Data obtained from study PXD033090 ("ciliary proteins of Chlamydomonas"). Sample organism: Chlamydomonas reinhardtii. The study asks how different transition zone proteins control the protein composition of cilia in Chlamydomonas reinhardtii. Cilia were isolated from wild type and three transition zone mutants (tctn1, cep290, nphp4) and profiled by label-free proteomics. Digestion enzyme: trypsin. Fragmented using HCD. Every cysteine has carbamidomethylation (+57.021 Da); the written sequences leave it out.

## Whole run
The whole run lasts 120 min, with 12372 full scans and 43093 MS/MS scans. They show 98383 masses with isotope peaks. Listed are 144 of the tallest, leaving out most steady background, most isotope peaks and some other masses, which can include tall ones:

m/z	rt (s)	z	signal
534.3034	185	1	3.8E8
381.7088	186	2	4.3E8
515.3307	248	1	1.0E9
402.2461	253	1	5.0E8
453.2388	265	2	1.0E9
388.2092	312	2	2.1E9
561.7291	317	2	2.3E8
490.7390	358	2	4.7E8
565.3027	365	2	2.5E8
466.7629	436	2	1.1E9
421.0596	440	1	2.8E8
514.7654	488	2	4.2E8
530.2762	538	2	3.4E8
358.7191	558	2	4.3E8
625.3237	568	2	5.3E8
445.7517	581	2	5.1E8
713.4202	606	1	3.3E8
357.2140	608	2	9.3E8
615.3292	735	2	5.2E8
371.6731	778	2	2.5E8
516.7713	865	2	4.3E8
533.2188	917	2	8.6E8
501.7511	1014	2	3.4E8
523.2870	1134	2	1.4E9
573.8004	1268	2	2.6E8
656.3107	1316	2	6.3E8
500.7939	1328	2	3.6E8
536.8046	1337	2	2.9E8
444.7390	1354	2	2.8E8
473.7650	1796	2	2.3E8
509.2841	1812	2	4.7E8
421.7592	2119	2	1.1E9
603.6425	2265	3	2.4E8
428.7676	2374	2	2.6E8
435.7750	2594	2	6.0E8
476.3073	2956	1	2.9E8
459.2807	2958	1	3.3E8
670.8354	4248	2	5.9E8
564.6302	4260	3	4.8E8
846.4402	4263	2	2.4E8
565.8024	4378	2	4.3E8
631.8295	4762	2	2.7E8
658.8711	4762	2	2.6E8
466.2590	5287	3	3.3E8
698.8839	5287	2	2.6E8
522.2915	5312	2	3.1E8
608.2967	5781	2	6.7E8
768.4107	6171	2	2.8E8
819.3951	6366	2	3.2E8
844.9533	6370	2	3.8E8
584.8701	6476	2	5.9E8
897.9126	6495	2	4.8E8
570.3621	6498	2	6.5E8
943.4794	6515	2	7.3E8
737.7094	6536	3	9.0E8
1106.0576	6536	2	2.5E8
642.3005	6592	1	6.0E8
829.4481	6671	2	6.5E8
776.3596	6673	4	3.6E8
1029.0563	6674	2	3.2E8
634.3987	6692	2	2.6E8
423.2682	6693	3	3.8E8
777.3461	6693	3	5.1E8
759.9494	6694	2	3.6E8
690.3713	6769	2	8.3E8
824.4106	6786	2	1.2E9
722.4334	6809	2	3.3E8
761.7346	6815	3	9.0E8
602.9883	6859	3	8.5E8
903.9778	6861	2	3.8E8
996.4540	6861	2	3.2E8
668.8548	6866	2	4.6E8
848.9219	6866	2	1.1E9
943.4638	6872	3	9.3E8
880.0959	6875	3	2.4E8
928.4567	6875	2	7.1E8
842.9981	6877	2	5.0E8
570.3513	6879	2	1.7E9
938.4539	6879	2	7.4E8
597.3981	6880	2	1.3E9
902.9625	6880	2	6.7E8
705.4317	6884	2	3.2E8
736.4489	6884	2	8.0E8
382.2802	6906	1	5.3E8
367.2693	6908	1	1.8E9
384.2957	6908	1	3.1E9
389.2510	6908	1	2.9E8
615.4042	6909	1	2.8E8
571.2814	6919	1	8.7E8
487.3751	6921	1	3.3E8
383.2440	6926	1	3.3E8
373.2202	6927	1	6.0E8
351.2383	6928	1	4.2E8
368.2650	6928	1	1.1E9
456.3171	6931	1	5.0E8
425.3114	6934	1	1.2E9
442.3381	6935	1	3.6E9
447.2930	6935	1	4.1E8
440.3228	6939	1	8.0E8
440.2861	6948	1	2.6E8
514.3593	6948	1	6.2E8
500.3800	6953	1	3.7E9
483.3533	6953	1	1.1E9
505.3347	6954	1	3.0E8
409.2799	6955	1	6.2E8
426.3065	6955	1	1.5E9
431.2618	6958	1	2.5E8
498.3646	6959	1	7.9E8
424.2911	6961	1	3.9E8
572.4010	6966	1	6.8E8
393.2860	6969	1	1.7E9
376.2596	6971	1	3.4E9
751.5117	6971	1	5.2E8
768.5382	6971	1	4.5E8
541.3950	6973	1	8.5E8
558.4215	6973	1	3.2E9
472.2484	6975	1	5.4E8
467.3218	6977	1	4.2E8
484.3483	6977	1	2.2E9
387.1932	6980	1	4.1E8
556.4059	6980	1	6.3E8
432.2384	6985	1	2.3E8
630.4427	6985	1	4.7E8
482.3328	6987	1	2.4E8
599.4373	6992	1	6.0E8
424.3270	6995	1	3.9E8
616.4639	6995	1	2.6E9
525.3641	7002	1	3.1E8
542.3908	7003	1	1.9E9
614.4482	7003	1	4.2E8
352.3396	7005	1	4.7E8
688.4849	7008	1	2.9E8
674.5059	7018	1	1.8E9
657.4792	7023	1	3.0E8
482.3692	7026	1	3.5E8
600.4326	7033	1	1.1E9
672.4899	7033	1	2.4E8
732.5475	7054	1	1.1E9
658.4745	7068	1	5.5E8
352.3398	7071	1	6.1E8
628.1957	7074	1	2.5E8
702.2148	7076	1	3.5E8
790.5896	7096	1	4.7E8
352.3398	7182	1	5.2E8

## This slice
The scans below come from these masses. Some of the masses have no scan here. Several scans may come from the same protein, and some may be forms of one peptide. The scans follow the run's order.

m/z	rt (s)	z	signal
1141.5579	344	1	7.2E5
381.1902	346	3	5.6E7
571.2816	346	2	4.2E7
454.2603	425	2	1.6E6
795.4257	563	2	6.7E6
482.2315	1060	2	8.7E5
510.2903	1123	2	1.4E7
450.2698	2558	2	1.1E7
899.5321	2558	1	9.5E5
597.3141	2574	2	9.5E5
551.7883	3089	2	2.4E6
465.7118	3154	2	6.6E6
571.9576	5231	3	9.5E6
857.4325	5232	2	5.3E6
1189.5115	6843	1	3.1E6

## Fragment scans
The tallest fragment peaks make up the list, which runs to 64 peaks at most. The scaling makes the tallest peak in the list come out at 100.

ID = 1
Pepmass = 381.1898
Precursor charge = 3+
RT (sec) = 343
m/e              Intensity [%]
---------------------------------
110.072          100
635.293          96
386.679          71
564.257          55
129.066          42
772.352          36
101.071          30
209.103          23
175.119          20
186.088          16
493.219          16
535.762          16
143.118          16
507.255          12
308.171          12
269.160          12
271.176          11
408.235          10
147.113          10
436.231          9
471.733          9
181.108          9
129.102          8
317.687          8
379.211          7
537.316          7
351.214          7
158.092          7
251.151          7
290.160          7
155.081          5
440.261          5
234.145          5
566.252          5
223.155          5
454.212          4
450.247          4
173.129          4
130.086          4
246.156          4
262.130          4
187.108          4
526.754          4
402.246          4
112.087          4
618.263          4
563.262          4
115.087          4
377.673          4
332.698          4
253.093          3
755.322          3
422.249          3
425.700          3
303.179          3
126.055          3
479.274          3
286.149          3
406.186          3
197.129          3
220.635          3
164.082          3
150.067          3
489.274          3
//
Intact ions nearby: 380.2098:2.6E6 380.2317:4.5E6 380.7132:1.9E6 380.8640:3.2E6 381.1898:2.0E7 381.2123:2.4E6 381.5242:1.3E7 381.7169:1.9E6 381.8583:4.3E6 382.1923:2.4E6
Peak identities: 175.119: y1, 246.156: y2, 406.186: y3, 493.219: y4, 564.257: y5, 635.293: y6, 772.352: y7, 386.679: y7++, 471.733: y9++, 507.255: y10++, 535.762: y11++, 129.066: b2, 158.092: y1-NH3, 618.263: y6-NH3, 755.322: y7-NH3, 377.673: y7-H2O++, 526.754: y11-H2O++, 101.071: a2, 181.108: internal HA-CO, 186.088: internal GAG, 209.103: internal HA, 223.155: internal LH-CO, 251.151: internal LH, 308.171: internal GLH, 379.211: internal AGLH, 110.072: imm. H, 112.087: imm. R-NH3
Possible peptides:
* AGAGLHAASCAR: 0.99
Source protein: Dynein light chain 9 (CHLRE_10g428850v5, Q2VIY5)

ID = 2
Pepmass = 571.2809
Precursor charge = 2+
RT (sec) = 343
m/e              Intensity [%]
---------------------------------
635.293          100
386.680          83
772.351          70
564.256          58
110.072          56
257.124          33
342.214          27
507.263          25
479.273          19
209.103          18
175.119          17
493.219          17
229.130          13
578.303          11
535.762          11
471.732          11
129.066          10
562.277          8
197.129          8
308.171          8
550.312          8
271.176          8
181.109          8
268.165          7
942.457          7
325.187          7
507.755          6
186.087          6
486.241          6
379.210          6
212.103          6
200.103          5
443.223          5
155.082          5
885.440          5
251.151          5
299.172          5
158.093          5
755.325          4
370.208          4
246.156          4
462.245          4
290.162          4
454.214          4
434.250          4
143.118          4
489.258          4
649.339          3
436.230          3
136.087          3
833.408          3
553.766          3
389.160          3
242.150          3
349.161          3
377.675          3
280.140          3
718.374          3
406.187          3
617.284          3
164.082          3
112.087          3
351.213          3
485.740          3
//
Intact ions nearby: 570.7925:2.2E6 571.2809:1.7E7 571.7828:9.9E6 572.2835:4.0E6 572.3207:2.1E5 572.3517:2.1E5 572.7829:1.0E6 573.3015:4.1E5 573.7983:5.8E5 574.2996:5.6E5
Same neutral mass as scan 1, in a different charge state and at about the same time. Recurring here: scan 1's y3, y4, y5, y6, y7, y7++, y9++ and y11++.
Peak identities: 175.119: y1, 246.156: y2, 406.187: y3, 493.219: y4, 564.256: y5, 635.293: y6, 772.351: y7, 386.680: y7++, 885.440: y8, 443.223: y8++, 942.457: y9, 471.732: y9++, 535.762: y11++, 129.066: b2, 200.103: b3, 257.124: b4, 370.208: b5, 507.263: b6, 578.303: b7, 649.339: b8, 158.093: y1-NH3, 229.130: y2-NH3, 389.160: y3-NH3, 617.284: y6-H2O, 755.325: y7-NH3, 377.675: y7-H2O++, 489.258: b6-H2O, 342.214: a5, 479.273: a6, 550.312: a7, 562.277: prec-H2O++, 181.109: internal HA-CO, 186.087: internal GAG, 209.103: internal HA, 242.150: internal AGL, 251.151: internal LH, 280.140: internal HAA, 299.172: internal GAGL, 308.171: internal GLH, 379.210: internal AGLH, 110.072: imm. H, 112.087: imm. R-NH3
Possible peptides:
* AGAGLHAASCAR: 0.99
Source protein: Dynein light chain 9 (CHLRE_10g428850v5, Q2VIY5)

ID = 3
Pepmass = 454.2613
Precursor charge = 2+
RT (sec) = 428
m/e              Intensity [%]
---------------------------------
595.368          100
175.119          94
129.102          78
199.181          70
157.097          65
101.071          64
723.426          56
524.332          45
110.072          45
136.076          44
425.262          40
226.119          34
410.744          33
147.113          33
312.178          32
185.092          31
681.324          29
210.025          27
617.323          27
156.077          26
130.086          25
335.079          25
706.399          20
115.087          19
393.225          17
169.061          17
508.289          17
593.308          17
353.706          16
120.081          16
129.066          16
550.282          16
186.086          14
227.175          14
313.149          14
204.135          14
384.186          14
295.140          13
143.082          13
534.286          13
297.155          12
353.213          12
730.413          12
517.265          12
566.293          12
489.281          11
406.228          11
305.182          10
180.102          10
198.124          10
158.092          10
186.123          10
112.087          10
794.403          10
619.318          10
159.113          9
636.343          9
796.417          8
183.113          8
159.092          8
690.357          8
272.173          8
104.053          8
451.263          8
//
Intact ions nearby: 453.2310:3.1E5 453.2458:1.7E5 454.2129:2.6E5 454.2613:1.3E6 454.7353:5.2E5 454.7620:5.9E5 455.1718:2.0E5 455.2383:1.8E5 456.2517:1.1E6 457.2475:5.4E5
Peak identities: 175.119: y1, 312.178: y2, 425.262: y3, 524.332: y4, 595.368: y5, 723.426: y6, 410.744: y7++, 185.092: b2, 313.149: b3, 384.186: b4, 158.092: y1-NH3, 706.399: y6-NH3, 353.706: y6-NH3++, 295.140: b3-H2O, 157.097: a2, 198.124: internal PQ-CO, 226.119: internal PQ, 297.155: internal PQA, 101.071: imm. Q, 110.072: imm. H, 112.087: imm. R-NH3
Possible peptides:
* SPQAVIHR: 0.99
Source protein: Protein kinase domain-containing protein (CHLRE_12g507750v5, A0A2K3D2U6)

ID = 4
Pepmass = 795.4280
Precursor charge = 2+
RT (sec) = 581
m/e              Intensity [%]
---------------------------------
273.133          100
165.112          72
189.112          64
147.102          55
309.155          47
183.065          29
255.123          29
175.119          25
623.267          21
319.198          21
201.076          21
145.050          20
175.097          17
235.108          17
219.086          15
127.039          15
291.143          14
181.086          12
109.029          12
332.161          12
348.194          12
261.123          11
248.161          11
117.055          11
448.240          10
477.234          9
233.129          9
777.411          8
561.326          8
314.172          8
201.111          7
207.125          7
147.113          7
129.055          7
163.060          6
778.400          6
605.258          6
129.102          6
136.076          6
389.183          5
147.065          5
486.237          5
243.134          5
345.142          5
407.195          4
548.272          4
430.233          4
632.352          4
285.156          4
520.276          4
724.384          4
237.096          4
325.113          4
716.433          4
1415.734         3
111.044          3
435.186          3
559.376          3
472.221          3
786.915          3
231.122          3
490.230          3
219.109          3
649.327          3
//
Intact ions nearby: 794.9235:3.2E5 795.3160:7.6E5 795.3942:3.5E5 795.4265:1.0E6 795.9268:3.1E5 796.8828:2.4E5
Peak identities: 175.119: y1, 285.156: b4
Possible peptides:
* AAAAAAGAAAAAGAGRPHR via the M+1 peak: 0.55
Source protein: Uncharacterized protein (CHLRE_26g757047v5, A0A2K3CN18), if the peptide is right

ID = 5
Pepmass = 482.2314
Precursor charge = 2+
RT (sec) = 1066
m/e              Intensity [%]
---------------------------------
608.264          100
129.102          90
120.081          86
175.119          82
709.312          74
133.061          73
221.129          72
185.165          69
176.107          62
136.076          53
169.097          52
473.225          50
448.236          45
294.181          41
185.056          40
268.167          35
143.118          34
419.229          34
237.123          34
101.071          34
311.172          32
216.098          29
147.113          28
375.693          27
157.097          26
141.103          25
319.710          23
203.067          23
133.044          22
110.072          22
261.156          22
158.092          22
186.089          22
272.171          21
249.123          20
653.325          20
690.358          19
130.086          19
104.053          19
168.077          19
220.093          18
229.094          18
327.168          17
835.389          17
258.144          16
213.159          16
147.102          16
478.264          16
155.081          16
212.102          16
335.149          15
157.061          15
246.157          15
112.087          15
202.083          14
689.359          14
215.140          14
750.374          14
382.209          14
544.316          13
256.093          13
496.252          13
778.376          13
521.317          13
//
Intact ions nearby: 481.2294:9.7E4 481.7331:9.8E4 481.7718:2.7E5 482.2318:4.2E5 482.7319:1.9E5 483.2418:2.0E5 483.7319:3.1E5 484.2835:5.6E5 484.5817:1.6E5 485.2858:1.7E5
Peak identities: 175.119: y1, 335.149: y2, 448.236: y3, 608.264: y4, 778.376: y6, 835.389: y7, 186.089: b2, 168.077: b2-H2O, 101.071: a1, 158.092: a2, 473.225: prec-H2O++, 112.087: imm. R-NH3, 133.044: imm. C(cam)
Possible peptides:
* QGGICICR: 0.99
Source protein: Tr-type G domain-containing protein (CHLRE_06g284750v5, A0A2K3DPW5)

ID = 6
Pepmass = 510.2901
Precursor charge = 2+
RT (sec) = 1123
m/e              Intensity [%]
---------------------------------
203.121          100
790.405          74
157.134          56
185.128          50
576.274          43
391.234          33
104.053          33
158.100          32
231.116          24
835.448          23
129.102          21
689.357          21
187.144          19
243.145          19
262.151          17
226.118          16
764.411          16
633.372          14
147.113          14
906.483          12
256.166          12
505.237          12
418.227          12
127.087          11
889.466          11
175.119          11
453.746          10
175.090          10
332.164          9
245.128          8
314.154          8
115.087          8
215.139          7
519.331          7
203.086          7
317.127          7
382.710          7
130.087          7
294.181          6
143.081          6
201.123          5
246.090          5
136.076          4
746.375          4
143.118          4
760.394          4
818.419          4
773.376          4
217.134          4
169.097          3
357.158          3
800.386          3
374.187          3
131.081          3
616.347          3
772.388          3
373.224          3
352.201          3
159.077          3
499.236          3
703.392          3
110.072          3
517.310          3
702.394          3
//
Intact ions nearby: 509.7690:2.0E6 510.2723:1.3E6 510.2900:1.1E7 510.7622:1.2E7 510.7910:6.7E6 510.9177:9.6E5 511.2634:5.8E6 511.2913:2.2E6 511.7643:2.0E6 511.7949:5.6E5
Peak identities: 147.113: y1, 294.181: y2, 391.234: y3, 519.331: y4, 633.372: y5, 764.411: y6, 382.710: y6++, 835.448: y7, 418.227: y7++, 906.483: y8, 453.746: y8++, 185.128: b2, 256.166: b3, 129.102: y1-H2O, 130.087: y1-NH3, 373.224: y3-H2O, 616.347: y5-NH3, 818.419: y7-NH3, 889.466: y8-NH3, 157.134: a2, 317.127: internal AMN, 374.187: internal MNK, 104.053: imm. M
Possible peptides:
* LAAMNKPFK: 0.99
Source protein: Dynein light chain 9 (CHLRE_10g428850v5, Q2VIY5)

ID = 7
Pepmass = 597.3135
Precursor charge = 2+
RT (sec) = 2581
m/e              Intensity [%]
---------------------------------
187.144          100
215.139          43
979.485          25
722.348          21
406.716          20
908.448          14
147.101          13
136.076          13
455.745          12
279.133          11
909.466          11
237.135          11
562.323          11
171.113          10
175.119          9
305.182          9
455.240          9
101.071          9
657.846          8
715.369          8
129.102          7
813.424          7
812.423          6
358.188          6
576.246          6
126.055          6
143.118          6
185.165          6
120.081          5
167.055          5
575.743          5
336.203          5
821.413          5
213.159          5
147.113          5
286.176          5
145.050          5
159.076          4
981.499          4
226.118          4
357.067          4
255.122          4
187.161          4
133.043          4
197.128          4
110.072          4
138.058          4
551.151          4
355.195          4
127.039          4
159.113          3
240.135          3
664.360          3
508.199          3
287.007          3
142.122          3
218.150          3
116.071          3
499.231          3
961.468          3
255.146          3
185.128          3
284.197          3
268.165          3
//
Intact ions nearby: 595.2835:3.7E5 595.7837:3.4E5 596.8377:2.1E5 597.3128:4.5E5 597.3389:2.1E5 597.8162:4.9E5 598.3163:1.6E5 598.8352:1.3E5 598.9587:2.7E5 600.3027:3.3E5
Peak identities: 147.113: y1, 218.150: y2, 305.182: y3, 562.323: y6, 722.348: y7, 821.413: y8, 908.448: y9, 979.485: y10, 215.139: b2, 286.176: b3, 129.102: y1-H2O, 961.468: y10-H2O, 197.128: b2-H2O, 268.165: b3-H2O, 355.195: b4-H2O, 187.144: a2, 159.076: internal AS, 185.128: internal LA, 133.043: imm. C(cam)
Possible peptides:
* TLASVCGSLSAK: 0.99
Source protein: Pherophorin domain-containing protein (CHLRE_17g705500v5, A0A2K3CP83)

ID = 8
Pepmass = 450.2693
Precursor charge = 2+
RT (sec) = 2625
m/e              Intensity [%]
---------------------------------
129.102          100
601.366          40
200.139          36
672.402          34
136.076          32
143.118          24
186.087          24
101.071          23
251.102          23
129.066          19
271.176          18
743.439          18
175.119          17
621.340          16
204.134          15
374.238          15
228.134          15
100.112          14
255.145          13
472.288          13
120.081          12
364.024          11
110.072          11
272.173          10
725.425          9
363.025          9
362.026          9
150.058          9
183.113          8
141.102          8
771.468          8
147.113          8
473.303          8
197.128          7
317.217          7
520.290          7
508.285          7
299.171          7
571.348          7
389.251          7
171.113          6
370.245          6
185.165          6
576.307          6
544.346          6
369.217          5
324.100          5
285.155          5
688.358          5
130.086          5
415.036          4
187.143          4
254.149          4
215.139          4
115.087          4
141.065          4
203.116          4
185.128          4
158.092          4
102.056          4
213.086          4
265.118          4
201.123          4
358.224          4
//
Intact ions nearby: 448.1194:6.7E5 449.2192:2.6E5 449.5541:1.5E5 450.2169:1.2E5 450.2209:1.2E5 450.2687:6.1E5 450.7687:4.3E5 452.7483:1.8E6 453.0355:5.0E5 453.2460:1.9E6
Peak identities: 147.113: y1, 204.134: y2, 317.217: y3, 374.238: y4, 473.303: y5, 544.346: y6, 601.366: y7, 771.468: y9, 129.066: b2, 186.087: b3, 299.171: b4, 129.102: y1-H2O, 130.086: y1-NH3, 508.285: b7-H2O, 101.071: a2, 158.092: a3, 271.176: a4, 228.134: internal GLG, 285.155: internal GAVG
Possible peptides:
* GAGLGAVGLGK: 0.90
Source protein: Uncharacterized protein (CHLRE_04g217914v5, A0A2K3DTF4)

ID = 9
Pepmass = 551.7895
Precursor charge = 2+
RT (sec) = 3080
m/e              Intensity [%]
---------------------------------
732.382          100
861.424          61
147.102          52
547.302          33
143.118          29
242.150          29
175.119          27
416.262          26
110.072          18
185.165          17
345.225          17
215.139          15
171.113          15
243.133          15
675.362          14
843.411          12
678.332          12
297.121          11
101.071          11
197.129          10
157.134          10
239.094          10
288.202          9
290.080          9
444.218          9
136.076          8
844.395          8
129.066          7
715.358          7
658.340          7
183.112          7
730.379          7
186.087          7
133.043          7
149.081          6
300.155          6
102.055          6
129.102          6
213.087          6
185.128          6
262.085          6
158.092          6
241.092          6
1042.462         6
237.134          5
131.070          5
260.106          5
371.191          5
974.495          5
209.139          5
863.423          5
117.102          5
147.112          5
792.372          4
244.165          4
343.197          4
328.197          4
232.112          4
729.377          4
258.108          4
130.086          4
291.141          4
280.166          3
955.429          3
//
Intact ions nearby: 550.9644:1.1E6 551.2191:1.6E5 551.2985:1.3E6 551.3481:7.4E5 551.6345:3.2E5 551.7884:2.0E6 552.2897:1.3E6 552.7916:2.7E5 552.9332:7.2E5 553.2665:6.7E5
Peak identities: 175.119: y1, 288.202: y2, 345.225: y3, 416.262: y4, 547.302: y5, 675.362: y6, 732.382: y7, 861.424: y8, 129.066: b2, 242.150: b3, 371.191: b4, 158.092: y1-NH3, 328.197: y3-NH3, 658.340: y6-NH3, 715.358: y7-NH3, 843.411: y8-H2O, 844.395: y8-NH3, 101.071: a2, 343.197: a4, 143.118: internal GL-CO, 171.113: internal GL, 186.087: internal GQ, 215.139: internal LE-CO, 232.112: internal QM-CO, 243.133: internal LE, 260.106: internal QM, 300.155: internal GLE, 102.055: imm. E
Possible peptides:
* AGLEGQMAGLR: 0.99
Source protein: Uncharacterized protein (CHLRE_26g757047v5, A0A2K3CN18)

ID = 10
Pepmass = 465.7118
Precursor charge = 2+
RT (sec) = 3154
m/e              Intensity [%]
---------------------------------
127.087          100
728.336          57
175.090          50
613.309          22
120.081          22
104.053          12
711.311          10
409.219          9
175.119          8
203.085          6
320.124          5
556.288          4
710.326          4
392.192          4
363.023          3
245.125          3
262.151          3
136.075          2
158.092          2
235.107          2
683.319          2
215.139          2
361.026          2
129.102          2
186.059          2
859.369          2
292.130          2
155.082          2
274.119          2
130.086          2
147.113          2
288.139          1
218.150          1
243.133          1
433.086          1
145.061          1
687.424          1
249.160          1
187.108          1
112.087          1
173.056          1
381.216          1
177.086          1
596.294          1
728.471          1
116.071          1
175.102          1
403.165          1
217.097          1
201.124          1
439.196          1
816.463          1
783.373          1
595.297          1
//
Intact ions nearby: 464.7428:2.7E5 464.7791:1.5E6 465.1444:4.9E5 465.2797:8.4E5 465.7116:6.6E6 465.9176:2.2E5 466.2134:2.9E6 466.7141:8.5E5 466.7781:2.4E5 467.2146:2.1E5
Peak identities: none made
Possible peptides: no reliable match

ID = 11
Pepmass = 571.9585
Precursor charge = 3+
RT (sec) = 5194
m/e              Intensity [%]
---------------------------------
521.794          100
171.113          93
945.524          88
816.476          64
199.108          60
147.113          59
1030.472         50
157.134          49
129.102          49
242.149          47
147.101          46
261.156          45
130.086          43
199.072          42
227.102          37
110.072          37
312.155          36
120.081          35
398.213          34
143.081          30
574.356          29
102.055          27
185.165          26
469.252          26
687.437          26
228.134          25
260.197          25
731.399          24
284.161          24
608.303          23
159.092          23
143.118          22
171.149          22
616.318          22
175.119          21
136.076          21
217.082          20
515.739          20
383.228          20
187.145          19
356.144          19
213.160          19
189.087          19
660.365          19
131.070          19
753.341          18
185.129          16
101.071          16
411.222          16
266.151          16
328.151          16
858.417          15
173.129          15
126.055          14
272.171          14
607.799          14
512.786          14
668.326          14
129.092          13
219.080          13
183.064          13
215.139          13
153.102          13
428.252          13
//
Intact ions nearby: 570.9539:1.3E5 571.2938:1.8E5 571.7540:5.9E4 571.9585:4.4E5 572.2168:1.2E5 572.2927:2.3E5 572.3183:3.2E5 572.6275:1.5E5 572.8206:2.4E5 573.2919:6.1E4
Peak identities: 147.113: y1, 261.156: y2, 398.213: y3, 469.252: y4, 616.318: y5, 858.417: y7, 1030.472: y9, 515.739: y9++, 607.799: y11++, 217.082: b2, 129.102: y1-H2O, 130.086: y1-NH3, 199.072: b2-H2O, 312.155: b3-H2O, 411.222: b4-H2O, 102.055: a1, 189.087: a2, 242.149: internal VAA, 101.071: imm. Q, 110.072: imm. H, 120.081: imm. F
Possible peptides:
* ESIVAAIGDNQFAHNK: 0.99
Source protein: Dynein light chain 9 (CHLRE_10g428850v5, Q2VIY5)
Likely also present: TPEELSNLIK (2+, m/z 572.32): 199.108: b2, 260.197: y2, 328.151: b3, 574.356: y5, 687.437: y6, 816.476: y7, 945.524: y8

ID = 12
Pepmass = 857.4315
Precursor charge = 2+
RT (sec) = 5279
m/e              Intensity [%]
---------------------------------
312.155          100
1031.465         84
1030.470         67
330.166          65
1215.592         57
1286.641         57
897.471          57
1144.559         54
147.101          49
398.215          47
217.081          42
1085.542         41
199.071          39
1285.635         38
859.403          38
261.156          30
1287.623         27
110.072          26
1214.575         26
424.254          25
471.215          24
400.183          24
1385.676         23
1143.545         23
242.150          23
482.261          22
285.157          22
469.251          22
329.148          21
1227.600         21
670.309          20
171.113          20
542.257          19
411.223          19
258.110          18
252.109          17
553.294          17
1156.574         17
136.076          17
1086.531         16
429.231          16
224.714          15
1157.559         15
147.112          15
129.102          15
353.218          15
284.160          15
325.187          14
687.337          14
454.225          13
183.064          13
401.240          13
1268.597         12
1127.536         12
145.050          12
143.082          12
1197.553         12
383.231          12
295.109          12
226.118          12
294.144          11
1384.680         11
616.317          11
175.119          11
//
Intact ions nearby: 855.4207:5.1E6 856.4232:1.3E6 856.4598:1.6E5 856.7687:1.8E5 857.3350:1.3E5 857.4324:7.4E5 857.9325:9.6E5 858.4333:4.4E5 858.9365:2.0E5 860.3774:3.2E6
Same neutral mass as scan 11, in a different charge state. The peaks in common include that scan's b2, y1, y2, y3, y4, y5 and y9.
Peak identities: 147.112: y1, 261.156: y2, 398.215: y3, 469.251: y4, 616.317: y5, 1030.470: y9, 1143.545: y10, 1214.575: y11, 1285.635: y12, 1384.680: y13, 217.081: b2, 330.166: b3, 429.231: b4, 129.102: y1-H2O, 1197.553: y11-NH3, 1268.597: y12-NH3, 199.071: b2-H2O, 312.155: b3-H2O, 411.223: b4-H2O, 482.261: b5-H2O, 553.294: b6-H2O, 1227.600: b12-H2O, 401.240: a4, 143.082: internal AA, 171.113: internal VA, 242.150: internal VAA, 252.109: internal HN, 400.183: internal IGDN, 110.072: imm. H, 1031.465: y9 isotope, 1286.641: y12 isotope
Possible peptides:
* ESIVAAIGDNQFAHNK: 0.99
Source protein: Dynein light chain 9 (CHLRE_10g428850v5, Q2VIY5)

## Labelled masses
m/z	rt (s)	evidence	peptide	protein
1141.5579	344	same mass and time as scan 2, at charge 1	AGAGLHAASCAR	Dynein light chain 9 (Q2VIY5)
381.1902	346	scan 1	AGAGLHAASCAR	Dynein light chain 9 (Q2VIY5)
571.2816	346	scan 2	AGAGLHAASCAR	Dynein light chain 9 (Q2VIY5)
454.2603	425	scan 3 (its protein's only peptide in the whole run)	SPQAVIHR	Protein kinase domain-containing protein (A0A2K3D2U6) (rests on one peptide)
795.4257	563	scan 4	AAAAAAGAAAAAGAGRPHR via the M+1 peak (uncertain)	Uncharacterized protein (A0A2K3CN18), if the peptide is right
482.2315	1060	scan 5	QGGICICR	Tr-type G domain-containing protein (A0A2K3DPW5)
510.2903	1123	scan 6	LAAMNKPFK	Dynein light chain 9 (Q2VIY5)
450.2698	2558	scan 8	GAGLGAVGLGK	Uncharacterized protein (A0A2K3DTF4)
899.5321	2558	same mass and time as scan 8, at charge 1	GAGLGAVGLGK	Uncharacterized protein (A0A2K3DTF4)
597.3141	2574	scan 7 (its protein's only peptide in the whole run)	TLASVCGSLSAK	Pherophorin domain-containing protein (A0A2K3CP83) (rests on one peptide)
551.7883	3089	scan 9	AGLEGQMAGLR	Uncharacterized protein (A0A2K3CN18)
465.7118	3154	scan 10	unassigned	-
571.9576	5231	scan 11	ESIVAAIGDNQFAHNK	Dynein light chain 9 (Q2VIY5)
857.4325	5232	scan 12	ESIVAAIGDNQFAHNK	Dynein light chain 9 (Q2VIY5)
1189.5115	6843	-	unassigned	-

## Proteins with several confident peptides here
- Scans 1, 2, 6, 11 and 12: 3 peptides of Dynein light chain 9 (CHLRE_10g428850v5, Q2VIY5). These scans cover residues 27-42, 58-66 and 77-88 of its 117 residues.